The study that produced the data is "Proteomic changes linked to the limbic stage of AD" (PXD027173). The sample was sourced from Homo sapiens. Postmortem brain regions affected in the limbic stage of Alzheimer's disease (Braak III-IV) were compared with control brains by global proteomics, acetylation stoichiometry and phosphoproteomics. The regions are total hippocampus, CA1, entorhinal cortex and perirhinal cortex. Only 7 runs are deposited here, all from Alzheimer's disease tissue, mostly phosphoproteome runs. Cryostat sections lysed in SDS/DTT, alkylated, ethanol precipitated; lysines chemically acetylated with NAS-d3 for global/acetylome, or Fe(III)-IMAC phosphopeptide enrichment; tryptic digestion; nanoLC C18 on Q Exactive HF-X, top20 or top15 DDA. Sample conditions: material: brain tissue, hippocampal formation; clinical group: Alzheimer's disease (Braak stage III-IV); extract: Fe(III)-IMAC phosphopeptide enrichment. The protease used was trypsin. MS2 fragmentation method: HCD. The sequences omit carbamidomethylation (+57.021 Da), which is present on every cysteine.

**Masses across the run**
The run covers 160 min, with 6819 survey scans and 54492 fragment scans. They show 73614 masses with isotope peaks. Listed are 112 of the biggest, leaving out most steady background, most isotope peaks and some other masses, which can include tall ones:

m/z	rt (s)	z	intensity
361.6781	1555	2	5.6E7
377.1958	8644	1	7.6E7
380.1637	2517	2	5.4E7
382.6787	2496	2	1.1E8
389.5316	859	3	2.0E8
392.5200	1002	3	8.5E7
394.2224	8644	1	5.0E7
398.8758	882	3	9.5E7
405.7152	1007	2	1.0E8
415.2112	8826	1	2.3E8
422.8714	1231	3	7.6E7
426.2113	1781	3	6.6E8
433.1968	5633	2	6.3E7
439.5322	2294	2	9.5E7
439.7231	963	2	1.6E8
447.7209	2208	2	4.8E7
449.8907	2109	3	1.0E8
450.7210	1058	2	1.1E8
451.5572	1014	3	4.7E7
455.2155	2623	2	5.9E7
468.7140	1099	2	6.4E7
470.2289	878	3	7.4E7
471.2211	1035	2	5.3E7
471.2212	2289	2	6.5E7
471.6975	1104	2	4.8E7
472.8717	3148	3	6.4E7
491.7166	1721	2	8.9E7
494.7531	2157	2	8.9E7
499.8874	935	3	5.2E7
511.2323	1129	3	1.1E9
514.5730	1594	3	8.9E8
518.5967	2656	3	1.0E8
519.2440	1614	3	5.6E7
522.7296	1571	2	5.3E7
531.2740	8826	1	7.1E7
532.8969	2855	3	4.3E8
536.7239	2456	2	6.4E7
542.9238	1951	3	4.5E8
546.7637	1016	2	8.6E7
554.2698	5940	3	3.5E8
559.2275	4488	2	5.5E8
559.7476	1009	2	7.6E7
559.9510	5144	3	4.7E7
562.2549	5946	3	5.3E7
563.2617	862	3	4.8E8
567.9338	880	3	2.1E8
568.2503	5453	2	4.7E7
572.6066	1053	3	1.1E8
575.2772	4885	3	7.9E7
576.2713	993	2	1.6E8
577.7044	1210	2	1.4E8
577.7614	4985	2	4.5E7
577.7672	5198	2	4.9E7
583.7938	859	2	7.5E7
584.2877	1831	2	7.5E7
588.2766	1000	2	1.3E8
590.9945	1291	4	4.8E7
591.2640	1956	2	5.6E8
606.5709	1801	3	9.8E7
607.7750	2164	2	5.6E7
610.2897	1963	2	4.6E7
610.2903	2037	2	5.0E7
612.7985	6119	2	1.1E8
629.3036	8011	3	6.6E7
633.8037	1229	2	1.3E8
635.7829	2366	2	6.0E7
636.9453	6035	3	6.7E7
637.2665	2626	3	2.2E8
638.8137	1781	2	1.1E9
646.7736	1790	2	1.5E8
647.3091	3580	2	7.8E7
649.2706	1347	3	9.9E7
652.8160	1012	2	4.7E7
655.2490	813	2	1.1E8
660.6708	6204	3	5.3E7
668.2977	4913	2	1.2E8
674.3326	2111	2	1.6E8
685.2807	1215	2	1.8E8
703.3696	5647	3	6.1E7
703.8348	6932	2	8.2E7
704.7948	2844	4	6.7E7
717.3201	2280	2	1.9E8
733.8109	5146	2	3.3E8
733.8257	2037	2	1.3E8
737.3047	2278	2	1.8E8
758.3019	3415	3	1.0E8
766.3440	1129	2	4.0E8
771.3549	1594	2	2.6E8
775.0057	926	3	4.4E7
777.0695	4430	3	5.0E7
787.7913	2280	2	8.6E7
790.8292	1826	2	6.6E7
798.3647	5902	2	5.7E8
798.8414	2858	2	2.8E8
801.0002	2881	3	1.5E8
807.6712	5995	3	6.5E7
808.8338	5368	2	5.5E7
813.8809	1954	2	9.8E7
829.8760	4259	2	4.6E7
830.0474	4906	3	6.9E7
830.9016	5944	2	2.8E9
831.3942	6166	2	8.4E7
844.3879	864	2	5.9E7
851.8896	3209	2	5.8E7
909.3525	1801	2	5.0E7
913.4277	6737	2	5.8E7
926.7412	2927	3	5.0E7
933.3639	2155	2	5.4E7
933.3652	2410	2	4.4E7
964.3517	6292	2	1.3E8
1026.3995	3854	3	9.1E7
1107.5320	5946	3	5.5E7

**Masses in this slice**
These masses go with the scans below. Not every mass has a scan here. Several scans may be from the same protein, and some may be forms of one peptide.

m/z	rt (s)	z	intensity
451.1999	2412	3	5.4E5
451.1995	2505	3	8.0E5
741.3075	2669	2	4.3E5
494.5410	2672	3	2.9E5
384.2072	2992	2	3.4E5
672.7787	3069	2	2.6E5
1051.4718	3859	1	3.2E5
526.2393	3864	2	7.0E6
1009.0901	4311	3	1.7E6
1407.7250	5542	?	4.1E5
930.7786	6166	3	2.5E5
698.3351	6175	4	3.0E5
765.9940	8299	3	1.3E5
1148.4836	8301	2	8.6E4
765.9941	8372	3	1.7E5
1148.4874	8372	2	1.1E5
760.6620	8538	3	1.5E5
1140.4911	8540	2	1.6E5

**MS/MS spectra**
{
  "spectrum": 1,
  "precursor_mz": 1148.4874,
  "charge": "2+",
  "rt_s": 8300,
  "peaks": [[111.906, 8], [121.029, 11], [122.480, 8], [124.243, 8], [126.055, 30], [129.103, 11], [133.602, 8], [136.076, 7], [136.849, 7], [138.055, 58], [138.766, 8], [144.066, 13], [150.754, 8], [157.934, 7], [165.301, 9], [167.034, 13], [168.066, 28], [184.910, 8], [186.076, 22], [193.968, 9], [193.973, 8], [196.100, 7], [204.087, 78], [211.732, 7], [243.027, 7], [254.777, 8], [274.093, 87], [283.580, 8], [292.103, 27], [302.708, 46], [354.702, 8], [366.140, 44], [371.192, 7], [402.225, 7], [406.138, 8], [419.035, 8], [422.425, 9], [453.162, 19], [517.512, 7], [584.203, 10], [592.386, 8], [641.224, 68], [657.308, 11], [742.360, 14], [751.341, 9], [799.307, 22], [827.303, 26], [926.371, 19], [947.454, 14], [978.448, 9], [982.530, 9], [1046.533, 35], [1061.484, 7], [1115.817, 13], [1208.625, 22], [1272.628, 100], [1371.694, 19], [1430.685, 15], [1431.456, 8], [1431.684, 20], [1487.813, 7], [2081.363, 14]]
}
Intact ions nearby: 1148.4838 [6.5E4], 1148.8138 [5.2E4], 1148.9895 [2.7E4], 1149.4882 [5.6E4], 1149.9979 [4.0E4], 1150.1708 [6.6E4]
Assignments: b4-H3PO4 at 453.162, b5-H3PO4 at 584.203, b6-H3PO4 at 641.224, b7-H3PO4 at 827.303, b8-H3PO4 at 926.371, y10-CH4SO at 982.530, y10 at 1046.533, y12-CH4SO at 1208.625, y12 at 1272.628, y13 at 1371.694
Candidate peptides: {"[+42.0106]-S[+79.9663]DPEMGWVPEPPTM[+15.9949]TLGASR": "90%"}
From: Copine-6 (CPNE6, O95741)

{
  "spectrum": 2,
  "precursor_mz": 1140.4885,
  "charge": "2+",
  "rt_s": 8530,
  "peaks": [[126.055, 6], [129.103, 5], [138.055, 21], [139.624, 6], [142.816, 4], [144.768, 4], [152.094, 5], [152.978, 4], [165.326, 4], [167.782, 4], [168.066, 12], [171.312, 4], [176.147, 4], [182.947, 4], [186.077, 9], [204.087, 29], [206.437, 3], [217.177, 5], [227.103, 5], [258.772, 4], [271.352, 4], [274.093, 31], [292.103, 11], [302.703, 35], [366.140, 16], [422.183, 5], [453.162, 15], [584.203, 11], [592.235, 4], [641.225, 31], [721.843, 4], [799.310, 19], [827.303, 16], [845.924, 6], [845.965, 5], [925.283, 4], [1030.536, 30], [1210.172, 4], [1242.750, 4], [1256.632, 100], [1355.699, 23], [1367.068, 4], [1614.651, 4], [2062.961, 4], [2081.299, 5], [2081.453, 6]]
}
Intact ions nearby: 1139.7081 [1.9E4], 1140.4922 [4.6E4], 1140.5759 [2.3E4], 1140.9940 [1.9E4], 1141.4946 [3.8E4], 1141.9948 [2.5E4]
Relative to scan 1, this peptide measures about 16.00 Da lighter. Shifted by that mass: that scan's y10 to 1030.536, y12 to 1256.632, y13 to 1355.699.
Assignments: int(PE) at 227.103, b4-H3PO4 at 453.162, b5-H3PO4 at 584.203, b6-H3PO4 at 641.225, b7-H3PO4 at 827.303, b7 at 925.283, y10 at 1030.536, y12 at 1256.632, y13 at 1355.699
Candidate peptides: {"[+42.0106]-S[+79.9663]DPEMGWVPEPPTMTLGASR": "90%"}
From: Copine-6 (CPNE6, O95741)

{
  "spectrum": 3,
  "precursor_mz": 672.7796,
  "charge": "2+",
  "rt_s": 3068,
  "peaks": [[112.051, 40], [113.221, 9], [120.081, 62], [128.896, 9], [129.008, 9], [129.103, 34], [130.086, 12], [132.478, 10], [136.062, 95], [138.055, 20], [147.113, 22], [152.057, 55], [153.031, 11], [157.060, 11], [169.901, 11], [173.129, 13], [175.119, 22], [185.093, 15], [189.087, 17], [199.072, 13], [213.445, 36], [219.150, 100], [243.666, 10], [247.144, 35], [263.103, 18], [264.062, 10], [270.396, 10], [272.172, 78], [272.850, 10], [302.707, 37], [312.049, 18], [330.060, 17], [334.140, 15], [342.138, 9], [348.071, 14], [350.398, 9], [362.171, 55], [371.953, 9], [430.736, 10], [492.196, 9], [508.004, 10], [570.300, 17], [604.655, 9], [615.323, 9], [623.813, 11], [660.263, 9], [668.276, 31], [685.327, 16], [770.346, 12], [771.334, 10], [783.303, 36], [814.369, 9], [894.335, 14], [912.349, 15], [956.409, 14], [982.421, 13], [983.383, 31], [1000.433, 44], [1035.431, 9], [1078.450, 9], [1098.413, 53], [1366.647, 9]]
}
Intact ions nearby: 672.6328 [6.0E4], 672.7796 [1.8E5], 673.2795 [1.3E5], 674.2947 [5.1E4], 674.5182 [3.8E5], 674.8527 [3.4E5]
Assignments: imm(F) at 120.081, y1 at 175.119, a2 at 219.150, b2 at 247.144, int(FD) at 263.103, y2 at 272.172, int(FDA) at 334.140, b3 at 362.171, y9^2 at 492.196, y6-H3PO4 at 570.300, y6 at 668.276, y7-H3PO4 at 685.327, y7 at 783.303, y8-H3PO4 at 814.369, y8-H2O at 894.335, y8 at 912.349, y9 at 983.383, y10-H3PO4 at 1000.433, y10 at 1098.413
Candidate peptides: {"VFDAEDGATS[+79.9663]PR": "95%", "VFDAEDGAT[+79.9663]SPR": "5%"}
These differ only in where the modification sits.
From: Copine-6 (CPNE6, O95741)

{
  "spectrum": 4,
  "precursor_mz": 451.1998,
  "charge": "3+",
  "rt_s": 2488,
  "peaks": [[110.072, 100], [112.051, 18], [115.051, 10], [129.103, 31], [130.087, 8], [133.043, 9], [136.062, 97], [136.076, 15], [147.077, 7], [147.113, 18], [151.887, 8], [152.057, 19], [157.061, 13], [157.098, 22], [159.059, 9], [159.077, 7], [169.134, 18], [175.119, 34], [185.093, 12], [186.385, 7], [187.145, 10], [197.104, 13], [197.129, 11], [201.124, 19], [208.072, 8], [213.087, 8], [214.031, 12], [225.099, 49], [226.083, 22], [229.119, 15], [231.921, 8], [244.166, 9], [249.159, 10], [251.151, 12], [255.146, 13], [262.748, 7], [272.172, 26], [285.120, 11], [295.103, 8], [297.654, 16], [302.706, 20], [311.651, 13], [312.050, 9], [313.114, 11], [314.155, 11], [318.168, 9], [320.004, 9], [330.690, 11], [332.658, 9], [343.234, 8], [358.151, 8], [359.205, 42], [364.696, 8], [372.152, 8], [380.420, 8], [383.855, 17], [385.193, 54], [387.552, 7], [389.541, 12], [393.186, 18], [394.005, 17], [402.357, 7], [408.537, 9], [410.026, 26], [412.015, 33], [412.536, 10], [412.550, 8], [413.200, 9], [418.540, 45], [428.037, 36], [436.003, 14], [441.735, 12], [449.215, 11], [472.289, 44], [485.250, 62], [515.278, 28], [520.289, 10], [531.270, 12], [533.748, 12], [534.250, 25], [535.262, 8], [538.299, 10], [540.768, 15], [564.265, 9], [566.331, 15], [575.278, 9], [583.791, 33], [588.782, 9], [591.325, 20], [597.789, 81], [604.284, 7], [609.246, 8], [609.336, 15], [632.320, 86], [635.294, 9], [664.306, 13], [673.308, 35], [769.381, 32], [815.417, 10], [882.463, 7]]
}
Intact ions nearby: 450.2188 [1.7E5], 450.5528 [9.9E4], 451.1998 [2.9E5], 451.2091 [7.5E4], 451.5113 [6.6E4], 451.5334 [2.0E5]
Assignments: imm(H) at 110.072, imm(C(cam)) at 133.043, b2-H3PO4 at 157.061, y1 at 175.119, y2-NH3 at 255.146, y2 at 272.172, b3-H3PO4 at 285.120, b6-H3PO4^2 at 311.651, y3 at 359.205, b4-H3PO4 at 372.152, y6^2 at 385.193, p-H3PO4^3 at 418.540, y7^2 at 441.735, y4 at 472.289, y8^2 at 485.250, y9-NH3^2 at 540.768, y10-H3PO4^2 at 583.791, y5 at 632.320, y6 at 769.381, y7 at 882.463
Candidate peptides: {"SS[+79.9663]QSLHCLSPR": "75%", "S[+79.9663]SQSLHCLSPR": "20%"}
These differ only in where the modification sits.
From: Copine-6 (CPNE6, O95741)

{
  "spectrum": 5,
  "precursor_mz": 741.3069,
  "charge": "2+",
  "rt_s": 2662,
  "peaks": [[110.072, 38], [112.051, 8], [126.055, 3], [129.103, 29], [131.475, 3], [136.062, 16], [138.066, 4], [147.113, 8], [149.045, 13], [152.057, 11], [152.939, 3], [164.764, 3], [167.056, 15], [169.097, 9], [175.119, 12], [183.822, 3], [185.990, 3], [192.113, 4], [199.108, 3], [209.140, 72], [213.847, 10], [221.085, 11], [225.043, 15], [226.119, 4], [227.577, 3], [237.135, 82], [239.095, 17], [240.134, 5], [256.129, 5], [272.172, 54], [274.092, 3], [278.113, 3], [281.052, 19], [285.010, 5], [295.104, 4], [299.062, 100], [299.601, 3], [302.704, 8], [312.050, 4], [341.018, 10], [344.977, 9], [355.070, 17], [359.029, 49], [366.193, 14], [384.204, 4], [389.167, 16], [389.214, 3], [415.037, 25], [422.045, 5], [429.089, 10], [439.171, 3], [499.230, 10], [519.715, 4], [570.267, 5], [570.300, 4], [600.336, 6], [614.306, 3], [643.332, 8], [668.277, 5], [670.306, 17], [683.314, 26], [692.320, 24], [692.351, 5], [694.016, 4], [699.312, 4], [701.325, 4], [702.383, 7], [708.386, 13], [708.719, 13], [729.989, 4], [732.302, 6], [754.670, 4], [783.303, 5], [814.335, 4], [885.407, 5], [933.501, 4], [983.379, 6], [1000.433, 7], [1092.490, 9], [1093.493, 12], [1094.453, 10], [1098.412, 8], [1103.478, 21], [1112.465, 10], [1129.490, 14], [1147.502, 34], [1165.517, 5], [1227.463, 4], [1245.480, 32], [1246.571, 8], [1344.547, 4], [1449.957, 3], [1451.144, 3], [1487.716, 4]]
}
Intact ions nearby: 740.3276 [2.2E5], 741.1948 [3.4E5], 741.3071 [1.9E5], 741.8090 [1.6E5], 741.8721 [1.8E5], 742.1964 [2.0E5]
Compared with scan 3, this peptide measures about 137.05 Da heavier. Recurring here: that scan's y1, y2, y6, y7, y9 and y10. Shifted by that mass: that scan's b2 to 384.204 (b3 here), b3 to 499.230 (b4 here).
Assignments: imm(H) at 110.072, y1 at 175.119, a2 at 209.140, b2 at 237.135, y2 at 272.172, b3-H2O at 366.193, b3 at 384.204, y3 at 439.171, b4 at 499.230, b5 at 570.267, y6-H3PO4 at 570.300, y6 at 668.277, p-H3PO4^2 at 692.320, b6 at 699.312, p-H2O^2 at 732.302, y7 at 783.303, b7 at 814.335, y9-H3PO4 at 885.407, y9 at 983.379, y10-H3PO4 at 1000.433, y10 at 1098.412, b11-H3PO4 at 1112.465, y11-H3PO4 at 1147.502, y11-H2O at 1227.463, y11 at 1245.480, y12-H3PO4 at 1246.571, y12 at 1344.547
Candidate peptides: {"HVFDAEDGATS[+79.9663]PR": "98%"}
From: Copine-6 (CPNE6, O95741)

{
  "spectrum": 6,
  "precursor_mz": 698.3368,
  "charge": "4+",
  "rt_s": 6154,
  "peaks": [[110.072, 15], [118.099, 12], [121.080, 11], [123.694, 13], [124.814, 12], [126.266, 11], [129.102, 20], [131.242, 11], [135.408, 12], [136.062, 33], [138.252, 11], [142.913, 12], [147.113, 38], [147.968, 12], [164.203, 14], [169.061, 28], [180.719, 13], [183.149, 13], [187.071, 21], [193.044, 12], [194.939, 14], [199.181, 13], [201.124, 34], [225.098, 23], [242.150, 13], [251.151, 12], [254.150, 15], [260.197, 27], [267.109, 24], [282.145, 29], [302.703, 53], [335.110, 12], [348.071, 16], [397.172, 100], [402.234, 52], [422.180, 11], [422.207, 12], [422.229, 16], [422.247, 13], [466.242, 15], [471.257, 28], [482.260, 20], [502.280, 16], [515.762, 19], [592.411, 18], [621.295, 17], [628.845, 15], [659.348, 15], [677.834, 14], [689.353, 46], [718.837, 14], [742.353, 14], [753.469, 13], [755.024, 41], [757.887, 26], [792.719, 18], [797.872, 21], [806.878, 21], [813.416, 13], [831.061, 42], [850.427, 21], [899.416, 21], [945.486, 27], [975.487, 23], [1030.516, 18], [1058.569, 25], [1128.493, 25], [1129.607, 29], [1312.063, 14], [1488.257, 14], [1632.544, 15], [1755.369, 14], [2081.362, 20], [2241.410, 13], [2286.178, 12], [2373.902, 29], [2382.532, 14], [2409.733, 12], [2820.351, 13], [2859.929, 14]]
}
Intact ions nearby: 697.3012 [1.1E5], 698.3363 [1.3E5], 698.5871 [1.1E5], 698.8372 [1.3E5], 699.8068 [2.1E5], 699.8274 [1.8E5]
Assignments: imm(H) at 110.072, y1-H2O at 129.102, y1 at 147.113, b2-H2O at 169.061, b2 at 187.071, int(IS) at 201.124, int(SH) at 225.098, int(LQ) at 242.150, int(HL) at 251.151, b3-H2O at 282.145, b4-H2O at 397.172, y4 at 402.234, int(SHLQ) at 466.242, y5-H3PO4 at 471.257, y10-H3PO4^2 at 515.762, y11^2 at 621.295, y12-H3PO4^2 at 628.845, y12^2 at 677.834, b13^2 at 718.837, y13^2 at 742.353, y20^3 at 755.024, y14-H3PO4^2 at 757.887, y21^3 at 792.719, y14-H2O^2 at 797.872, y14^2 at 806.878, y22^3 at 831.061, y16-H3PO4^2 at 850.427, y16^2 at 899.416, b9-H2O at 975.487, y10-H3PO4 at 1030.516, y10 at 1128.493
Candidate peptides: {"EGLDISHLQGQEELLSSQEKS[+79.9663]PGTK": "90%"}
From: Solute carrier family 12 member 2 (SLC12A2, P55011)

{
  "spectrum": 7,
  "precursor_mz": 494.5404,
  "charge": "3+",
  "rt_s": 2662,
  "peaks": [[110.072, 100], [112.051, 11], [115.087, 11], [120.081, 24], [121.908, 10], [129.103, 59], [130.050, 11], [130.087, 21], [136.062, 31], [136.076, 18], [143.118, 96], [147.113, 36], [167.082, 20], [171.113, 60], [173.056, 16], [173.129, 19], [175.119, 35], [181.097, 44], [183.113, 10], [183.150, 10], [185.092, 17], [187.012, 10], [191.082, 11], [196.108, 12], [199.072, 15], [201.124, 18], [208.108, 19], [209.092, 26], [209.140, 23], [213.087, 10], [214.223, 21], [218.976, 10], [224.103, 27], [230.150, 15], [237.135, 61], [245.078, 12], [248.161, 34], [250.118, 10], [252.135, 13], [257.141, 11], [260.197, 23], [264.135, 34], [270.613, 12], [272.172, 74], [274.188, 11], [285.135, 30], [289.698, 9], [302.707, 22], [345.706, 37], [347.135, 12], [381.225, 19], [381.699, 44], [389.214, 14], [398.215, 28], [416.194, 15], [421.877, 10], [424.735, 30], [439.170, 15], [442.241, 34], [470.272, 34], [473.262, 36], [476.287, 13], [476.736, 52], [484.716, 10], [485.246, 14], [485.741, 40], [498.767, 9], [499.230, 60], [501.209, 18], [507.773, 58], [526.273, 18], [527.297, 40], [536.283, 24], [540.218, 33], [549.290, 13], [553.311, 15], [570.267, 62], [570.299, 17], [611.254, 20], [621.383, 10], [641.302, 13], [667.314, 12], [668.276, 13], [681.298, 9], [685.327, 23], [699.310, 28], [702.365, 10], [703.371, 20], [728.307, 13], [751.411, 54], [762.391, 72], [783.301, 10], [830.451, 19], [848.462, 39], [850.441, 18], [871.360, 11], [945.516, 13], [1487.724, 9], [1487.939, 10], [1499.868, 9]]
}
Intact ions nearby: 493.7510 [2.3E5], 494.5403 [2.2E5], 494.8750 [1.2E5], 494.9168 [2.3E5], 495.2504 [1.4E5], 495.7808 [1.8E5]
Same neutral mass as scan 5, in a different charge state and at about the same time. The peaks in common include scan 5's b4, b5, b6, y1, y2, y3, y6 and y7.
Assignments: imm(H) at 110.072, imm(F) at 120.081, y1 at 175.119, a2 at 209.140, b2 at 237.135, b4^2 at 250.118, y5-H3PO4^2 at 257.141, y4^2 at 270.613, y2 at 272.172, y3 at 439.170, y4-H3PO4 at 442.241, b4 at 499.230, y4 at 540.218, b5 at 570.267, y6-H3PO4 at 570.299, y5 at 611.254, y6 at 668.276, b6-H2O at 681.298, y7-H3PO4 at 685.327, b6 at 699.310, y7 at 783.301, b8 at 871.360
Candidate peptides: {"HVFDAEDGATS[+79.9663]PR": "95%"}
From: Copine-6 (CPNE6, O95741)

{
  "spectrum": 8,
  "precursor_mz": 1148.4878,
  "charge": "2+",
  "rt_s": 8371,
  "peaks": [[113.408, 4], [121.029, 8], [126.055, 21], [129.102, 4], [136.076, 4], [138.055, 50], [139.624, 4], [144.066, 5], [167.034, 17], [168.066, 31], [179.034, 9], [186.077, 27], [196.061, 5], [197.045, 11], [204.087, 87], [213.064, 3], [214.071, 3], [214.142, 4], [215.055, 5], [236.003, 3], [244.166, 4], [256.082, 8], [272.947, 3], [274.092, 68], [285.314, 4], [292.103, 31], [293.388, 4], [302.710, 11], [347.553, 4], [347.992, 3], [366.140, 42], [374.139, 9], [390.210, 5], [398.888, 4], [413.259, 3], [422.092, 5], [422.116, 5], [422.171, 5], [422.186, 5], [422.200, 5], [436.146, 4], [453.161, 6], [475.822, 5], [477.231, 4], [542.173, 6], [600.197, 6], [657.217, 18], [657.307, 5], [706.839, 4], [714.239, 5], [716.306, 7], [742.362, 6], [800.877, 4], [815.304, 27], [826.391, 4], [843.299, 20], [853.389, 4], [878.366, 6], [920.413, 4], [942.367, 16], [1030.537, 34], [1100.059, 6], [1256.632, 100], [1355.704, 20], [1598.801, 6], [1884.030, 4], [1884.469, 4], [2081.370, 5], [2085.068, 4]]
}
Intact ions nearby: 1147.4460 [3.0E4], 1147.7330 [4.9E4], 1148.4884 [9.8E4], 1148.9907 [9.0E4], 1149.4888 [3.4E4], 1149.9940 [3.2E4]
Relative to scan 2, the neutral mass is about 16.00 Da heavier. The peaks in common include scan 2's y10, y12 and y13.
Assignments: int(PEM[+15.9949]) at 374.139, y4 at 390.210, b3 at 422.092, b4-H3PO4 at 453.161, b5-H3PO4 at 600.197, b6-H3PO4 at 657.217, int(PEM[+15.9949]GWV) at 716.306, b7-H3PO4 at 843.299, b8-H3PO4 at 942.367, y10 at 1030.537, y12 at 1256.632, y13 at 1355.704, y15 at 1598.801
Candidate peptides: {"[+42.0106]-S[+79.9663]DPEM[+15.9949]GWVPEPPTMTLGASR": "90%"}
From: Copine-6 (CPNE6, O95741)

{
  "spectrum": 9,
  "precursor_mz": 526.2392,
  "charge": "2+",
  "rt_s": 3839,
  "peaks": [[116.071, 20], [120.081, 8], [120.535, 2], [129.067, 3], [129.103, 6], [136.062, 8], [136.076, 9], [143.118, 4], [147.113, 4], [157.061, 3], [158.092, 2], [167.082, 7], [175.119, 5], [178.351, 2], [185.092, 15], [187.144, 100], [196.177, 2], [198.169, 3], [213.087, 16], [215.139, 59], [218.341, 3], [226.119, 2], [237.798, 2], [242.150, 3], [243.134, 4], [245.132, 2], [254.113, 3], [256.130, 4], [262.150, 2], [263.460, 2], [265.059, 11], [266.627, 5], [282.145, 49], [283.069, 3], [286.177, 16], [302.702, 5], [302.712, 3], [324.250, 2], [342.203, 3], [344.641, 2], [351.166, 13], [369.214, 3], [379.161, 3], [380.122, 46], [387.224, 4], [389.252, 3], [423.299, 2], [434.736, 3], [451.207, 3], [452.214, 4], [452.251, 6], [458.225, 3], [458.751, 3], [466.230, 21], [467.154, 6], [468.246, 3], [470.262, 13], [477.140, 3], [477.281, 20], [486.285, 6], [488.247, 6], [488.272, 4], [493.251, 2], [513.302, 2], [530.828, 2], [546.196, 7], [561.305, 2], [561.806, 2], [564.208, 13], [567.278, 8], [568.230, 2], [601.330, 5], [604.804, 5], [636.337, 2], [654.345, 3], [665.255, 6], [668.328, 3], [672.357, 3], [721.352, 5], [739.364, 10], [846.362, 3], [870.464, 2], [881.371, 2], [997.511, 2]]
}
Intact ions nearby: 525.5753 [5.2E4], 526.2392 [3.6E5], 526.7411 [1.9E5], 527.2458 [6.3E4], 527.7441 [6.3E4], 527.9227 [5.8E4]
Assignments: y1 at 116.071, y2-H3PO4 at 185.092, a2 at 187.144, b2 at 215.139, y2-H2O at 265.059, y3-H3PO4 at 282.145, y2 at 283.069, b3 at 286.177, b4-H2O at 369.214, y3 at 380.122, b4 at 387.224, y5-H3PO4 at 466.230, y4 at 467.154, b5-H2O at 470.262, b5 at 488.272, y5-H2O at 546.196, y5 at 564.208, y6-H3PO4 at 567.278, b7-H2O at 654.345, y6 at 665.255, y7-H3PO4 at 668.328, b7 at 672.357, y8-H3PO4 at 739.364
Candidate peptides: {"TLATTPSPS[+79.9663]P": "99%"}
From: Copine-6 (CPNE6, O95741)

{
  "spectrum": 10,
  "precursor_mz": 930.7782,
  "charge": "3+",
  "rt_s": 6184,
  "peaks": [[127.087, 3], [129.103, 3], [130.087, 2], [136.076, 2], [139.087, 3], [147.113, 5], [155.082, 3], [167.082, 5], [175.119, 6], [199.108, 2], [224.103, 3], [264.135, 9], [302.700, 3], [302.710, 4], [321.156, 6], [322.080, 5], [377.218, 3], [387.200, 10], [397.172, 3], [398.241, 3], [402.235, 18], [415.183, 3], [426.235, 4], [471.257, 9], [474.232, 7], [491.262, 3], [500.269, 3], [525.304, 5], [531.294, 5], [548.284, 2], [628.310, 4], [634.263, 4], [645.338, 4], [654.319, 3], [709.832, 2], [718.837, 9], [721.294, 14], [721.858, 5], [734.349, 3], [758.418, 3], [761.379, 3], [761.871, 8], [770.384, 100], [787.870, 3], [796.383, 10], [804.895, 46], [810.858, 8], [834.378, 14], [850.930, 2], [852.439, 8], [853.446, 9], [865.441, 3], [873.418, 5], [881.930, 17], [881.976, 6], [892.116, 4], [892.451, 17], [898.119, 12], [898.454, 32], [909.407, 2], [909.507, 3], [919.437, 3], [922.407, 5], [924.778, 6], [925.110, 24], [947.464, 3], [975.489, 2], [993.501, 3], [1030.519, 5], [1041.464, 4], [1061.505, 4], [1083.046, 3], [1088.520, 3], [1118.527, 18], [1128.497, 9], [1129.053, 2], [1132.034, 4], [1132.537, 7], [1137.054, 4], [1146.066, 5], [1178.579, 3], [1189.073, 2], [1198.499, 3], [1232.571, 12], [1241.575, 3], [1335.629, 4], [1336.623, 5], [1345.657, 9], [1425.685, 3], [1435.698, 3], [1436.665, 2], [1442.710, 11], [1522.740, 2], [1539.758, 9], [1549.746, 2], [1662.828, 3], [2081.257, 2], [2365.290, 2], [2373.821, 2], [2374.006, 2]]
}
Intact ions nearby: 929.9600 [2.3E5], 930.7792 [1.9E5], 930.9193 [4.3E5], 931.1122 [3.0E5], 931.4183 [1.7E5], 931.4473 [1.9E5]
The same neutral mass as scan 6, in a different charge state. The peaks in common include that scan's b13^2, y1, y4 and y10.
Assignments: y1-H2O at 129.103, y1-NH3 at 130.087, y1 at 147.113, int(S[+79.9663]PG) at 322.080, b4-H2O at 397.172, y4 at 402.235, b4 at 415.183, y5-H3PO4 at 471.257, b12^2 at 654.319, b13-H2O^2 at 709.832, b13^2 at 718.837, b7-H2O at 734.349, b8 at 865.441, p-H3PO4^3 at 898.119, p-H3PO4^3+i at 898.454, p-H2O^3 at 924.778, p-NH3^3 at 925.110, b9-H2O at 975.489, b9 at 993.501, y10-H3PO4 at 1030.519, y9 at 1041.464, y20-H3PO4^2 at 1083.046, y19^2 at 1088.520, y10 at 1128.497, y20^2 at 1132.034, y20^2+i at 1132.537, b21-H3PO4^2 at 1146.066, b11 at 1178.579, y11 at 1241.575, b13 at 1436.665, b14 at 1549.746, b15 at 1662.828
Candidate peptides: {"EGLDISHLQGQEELLSSQEKS[+79.9663]PGTK": "95%"}
From: Solute carrier family 12 member 2 (SLC12A2, P55011)

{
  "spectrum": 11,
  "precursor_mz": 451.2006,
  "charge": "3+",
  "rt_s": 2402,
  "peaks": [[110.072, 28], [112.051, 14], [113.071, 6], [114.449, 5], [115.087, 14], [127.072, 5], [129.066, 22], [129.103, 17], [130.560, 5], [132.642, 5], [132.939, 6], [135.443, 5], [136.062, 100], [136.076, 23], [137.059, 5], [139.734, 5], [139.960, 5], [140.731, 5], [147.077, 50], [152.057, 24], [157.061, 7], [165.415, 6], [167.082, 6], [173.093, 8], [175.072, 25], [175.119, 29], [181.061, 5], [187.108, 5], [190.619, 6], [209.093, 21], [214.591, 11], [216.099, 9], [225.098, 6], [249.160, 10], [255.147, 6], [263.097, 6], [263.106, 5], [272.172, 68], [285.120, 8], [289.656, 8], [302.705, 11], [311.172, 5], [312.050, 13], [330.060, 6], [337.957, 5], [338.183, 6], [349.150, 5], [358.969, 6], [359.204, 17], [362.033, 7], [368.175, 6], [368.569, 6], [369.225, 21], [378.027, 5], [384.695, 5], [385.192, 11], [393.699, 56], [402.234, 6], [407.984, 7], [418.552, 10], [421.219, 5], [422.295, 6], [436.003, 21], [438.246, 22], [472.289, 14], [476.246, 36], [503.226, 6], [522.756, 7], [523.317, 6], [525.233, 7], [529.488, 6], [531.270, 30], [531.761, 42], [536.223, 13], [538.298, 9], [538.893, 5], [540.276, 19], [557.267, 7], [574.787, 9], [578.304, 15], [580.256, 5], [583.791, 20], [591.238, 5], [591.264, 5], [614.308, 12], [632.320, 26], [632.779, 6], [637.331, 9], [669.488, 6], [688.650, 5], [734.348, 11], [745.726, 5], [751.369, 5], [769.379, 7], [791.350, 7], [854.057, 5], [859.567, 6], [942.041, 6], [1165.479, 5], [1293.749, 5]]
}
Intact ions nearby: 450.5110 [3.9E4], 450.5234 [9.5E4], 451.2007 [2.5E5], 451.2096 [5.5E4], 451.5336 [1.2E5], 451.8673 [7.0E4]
Assignments: imm(H) at 110.072, a2 at 147.077, b2-H2O at 157.061, b2 at 175.072, y1 at 175.119, y2-NH3 at 255.147, y2 at 272.172, b3-H2O at 285.120, y3 at 359.204, y6^2 at 385.192, y4 at 472.289, y8-H3PO4^2 at 476.246, y8^2 at 525.233, y9-H3PO4^2 at 540.276, y9-H2O^2 at 580.256, y10-H3PO4^2 at 583.791, y5-H2O at 614.308, y5 at 632.320, y10^2 at 632.779, y6-H2O at 751.369, y6 at 769.379
Candidate peptides: {"SSQS[+79.9663]LHCLSPR": "99%"}
From: Copine-6 (CPNE6, O95741)

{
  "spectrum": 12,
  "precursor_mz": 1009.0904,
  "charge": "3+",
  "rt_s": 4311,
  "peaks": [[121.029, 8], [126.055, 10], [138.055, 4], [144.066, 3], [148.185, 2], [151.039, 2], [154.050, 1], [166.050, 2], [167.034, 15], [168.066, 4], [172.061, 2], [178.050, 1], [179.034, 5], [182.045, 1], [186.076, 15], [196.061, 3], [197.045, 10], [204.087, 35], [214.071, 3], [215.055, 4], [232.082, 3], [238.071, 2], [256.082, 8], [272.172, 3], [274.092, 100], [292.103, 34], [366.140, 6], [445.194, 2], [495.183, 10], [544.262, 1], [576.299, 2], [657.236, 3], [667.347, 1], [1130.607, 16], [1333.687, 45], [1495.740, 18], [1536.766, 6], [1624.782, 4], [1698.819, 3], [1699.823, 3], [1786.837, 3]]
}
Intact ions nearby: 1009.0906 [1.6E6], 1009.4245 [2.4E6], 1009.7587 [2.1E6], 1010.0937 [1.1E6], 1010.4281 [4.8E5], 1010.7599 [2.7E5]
Assignments: -
Candidate peptides: none found

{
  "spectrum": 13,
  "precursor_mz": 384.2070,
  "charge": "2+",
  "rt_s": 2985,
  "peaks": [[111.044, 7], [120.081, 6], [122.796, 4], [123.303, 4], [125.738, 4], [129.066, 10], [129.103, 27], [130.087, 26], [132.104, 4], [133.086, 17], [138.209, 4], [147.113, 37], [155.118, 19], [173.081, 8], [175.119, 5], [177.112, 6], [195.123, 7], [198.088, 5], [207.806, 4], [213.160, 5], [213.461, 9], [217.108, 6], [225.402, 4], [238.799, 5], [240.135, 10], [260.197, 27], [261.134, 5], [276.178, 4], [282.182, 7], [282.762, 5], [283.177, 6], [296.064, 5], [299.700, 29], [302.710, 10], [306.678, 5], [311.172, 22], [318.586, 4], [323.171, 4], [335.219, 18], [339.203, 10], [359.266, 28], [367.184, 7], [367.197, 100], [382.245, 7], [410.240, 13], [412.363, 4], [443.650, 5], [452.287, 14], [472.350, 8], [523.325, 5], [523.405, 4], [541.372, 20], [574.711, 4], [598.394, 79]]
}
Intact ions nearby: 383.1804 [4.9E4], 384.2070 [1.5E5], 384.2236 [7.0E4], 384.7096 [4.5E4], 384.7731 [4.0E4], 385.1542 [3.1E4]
Assignments: b2 at 129.066, y1-H2O at 129.103, y1-NH3 at 130.087, y1 at 147.113, b3-H3PO4 at 198.088, int(IV) at 213.160, y2 at 260.197, b3 at 296.064, y6-H3PO4^2 at 299.700, b4-H3PO4 at 311.172, p-H3PO4^2 at 335.219, y3 at 359.266, b5-H3PO4 at 410.240, y4 at 472.350, b6-H3PO4 at 523.325, y5-H3PO4 at 541.372, y6-H3PO4 at 598.394
Candidate peptides: {"AGS[+79.9663]IVLK": "95%"}
From: Actin-related protein 2/3 complex subunit 5 (ARPC5, O15511)

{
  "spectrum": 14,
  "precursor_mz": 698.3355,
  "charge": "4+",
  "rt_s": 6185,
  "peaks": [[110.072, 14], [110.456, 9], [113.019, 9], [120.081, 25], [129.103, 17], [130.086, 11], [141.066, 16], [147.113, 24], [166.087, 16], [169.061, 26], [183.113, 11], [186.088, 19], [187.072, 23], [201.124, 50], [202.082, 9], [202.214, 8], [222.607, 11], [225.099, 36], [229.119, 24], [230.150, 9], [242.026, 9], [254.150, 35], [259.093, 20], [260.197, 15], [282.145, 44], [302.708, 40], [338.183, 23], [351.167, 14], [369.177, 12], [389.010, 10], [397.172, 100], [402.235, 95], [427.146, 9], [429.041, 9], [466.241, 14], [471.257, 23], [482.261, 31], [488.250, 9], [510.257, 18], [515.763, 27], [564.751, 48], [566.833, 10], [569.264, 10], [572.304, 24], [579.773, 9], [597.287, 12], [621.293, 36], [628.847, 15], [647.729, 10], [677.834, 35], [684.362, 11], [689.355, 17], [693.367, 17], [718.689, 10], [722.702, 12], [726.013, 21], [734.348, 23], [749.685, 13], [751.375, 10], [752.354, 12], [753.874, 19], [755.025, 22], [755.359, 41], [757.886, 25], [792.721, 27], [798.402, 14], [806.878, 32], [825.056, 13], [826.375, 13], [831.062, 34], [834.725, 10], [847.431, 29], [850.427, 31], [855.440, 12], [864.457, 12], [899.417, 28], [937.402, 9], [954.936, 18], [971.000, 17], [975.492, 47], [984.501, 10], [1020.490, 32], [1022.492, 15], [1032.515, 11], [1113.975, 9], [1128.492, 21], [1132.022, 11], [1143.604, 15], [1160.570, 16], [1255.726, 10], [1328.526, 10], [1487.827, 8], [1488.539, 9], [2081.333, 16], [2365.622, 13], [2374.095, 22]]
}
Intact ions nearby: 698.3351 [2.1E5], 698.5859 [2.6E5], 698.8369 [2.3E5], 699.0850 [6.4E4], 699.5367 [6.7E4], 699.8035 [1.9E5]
Same neutral mass as scan 10, at another charge and at about the same time. Recurring here: that scan's y1, y4 and y10.
Assignments: imm(H) at 110.072, y1-H2O at 129.103, y1-NH3 at 130.086, y1 at 147.113, b2-H2O at 169.061, int(IS-H2O) at 183.113, int(QG) at 186.088, b2 at 187.072, int(IS) at 201.124, int(SH) at 225.099, int(LD) at 229.119, y2-H2O at 230.150, int(EE) at 259.093, b3-H2O at 282.145, int(ISH) at 338.183, b4-H2O at 397.172, y4 at 402.235, int(SHLQ) at 466.241, y5-H3PO4 at 471.257, b9-H2O^2 at 488.250, b5-H2O at 510.257, y10-H3PO4^2 at 515.763, y10^2 at 564.751, y11-H3PO4^2 at 572.304, b6-H2O at 597.287, y11^2 at 621.293, y12-H3PO4^2 at 628.847, y12^2 at 677.834, y13-H3PO4^2 at 693.367, y19^3 at 726.013, b7-H2O at 734.348, b7 at 752.354, y20^3 at 755.025, y20^3+i at 755.359, y14-H3PO4^2 at 757.886, y21^3 at 792.721, y14^2 at 806.878, y7 at 826.375, y22^3 at 831.062, b8-H2O at 847.431, y16-H3PO4^2 at 850.427, y16^2 at 899.417, y8-NH3 at 937.402, y17-NH3^2 at 954.936, y18-H3PO4^2 at 971.000, b9-H2O at 975.492, b10-H2O at 1032.515, y10 at 1128.492, y11-H3PO4 at 1143.604, b11-H2O at 1160.570
Candidate peptides: {"EGLDISHLQGQEELLSSQEKS[+79.9663]PGTK": "99%"}
From: Solute carrier family 12 member 2 (SLC12A2, P55011)

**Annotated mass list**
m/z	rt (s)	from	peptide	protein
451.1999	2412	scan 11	SSQS[+79.9663]LHCLSPR	CPNE6
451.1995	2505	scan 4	SS[+79.9663]QSLHCLSPR (site uncertain)	CPNE6
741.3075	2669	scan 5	HVFDAEDGATS[+79.9663]PR	CPNE6
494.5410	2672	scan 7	HVFDAEDGATS[+79.9663]PR	CPNE6
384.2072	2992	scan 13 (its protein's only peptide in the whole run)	AGS[+79.9663]IVLK	ARPC5 (rests on one peptide)
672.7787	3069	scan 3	VFDAEDGATS[+79.9663]PR (site uncertain)	CPNE6
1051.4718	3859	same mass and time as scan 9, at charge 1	TLATTPSPS[+79.9663]P	CPNE6
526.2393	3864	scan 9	TLATTPSPS[+79.9663]P	CPNE6
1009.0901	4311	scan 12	not assigned	-
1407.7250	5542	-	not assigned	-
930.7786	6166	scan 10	EGLDISHLQGQEELLSSQEKS[+79.9663]PGTK	SLC12A2
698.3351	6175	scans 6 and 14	EGLDISHLQGQEELLSSQEKS[+79.9663]PGTK	SLC12A2
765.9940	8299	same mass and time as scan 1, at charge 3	[+42.0106]-S[+79.9663]DPEMGWVPEPPTM[+15.9949]TLGASR	CPNE6
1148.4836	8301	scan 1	[+42.0106]-S[+79.9663]DPEMGWVPEPPTM[+15.9949]TLGASR	CPNE6
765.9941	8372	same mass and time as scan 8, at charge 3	[+42.0106]-S[+79.9663]DPEM[+15.9949]GWVPEPPTMTLGASR	CPNE6
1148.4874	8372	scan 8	[+42.0106]-S[+79.9663]DPEM[+15.9949]GWVPEPPTMTLGASR	CPNE6
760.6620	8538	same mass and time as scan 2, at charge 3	[+42.0106]-S[+79.9663]DPEMGWVPEPPTMTLGASR	CPNE6
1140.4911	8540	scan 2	[+42.0106]-S[+79.9663]DPEMGWVPEPPTMTLGASR	CPNE6

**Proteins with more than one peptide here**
- Scans 1, 2, 3, 4, 5, 7, 8, 9 and 11: 5 peptides of Copine-6 (CPNE6, O95741). These scans cover residues 2-21, 90-102, 322-332 and 548-557 of its 557 residues.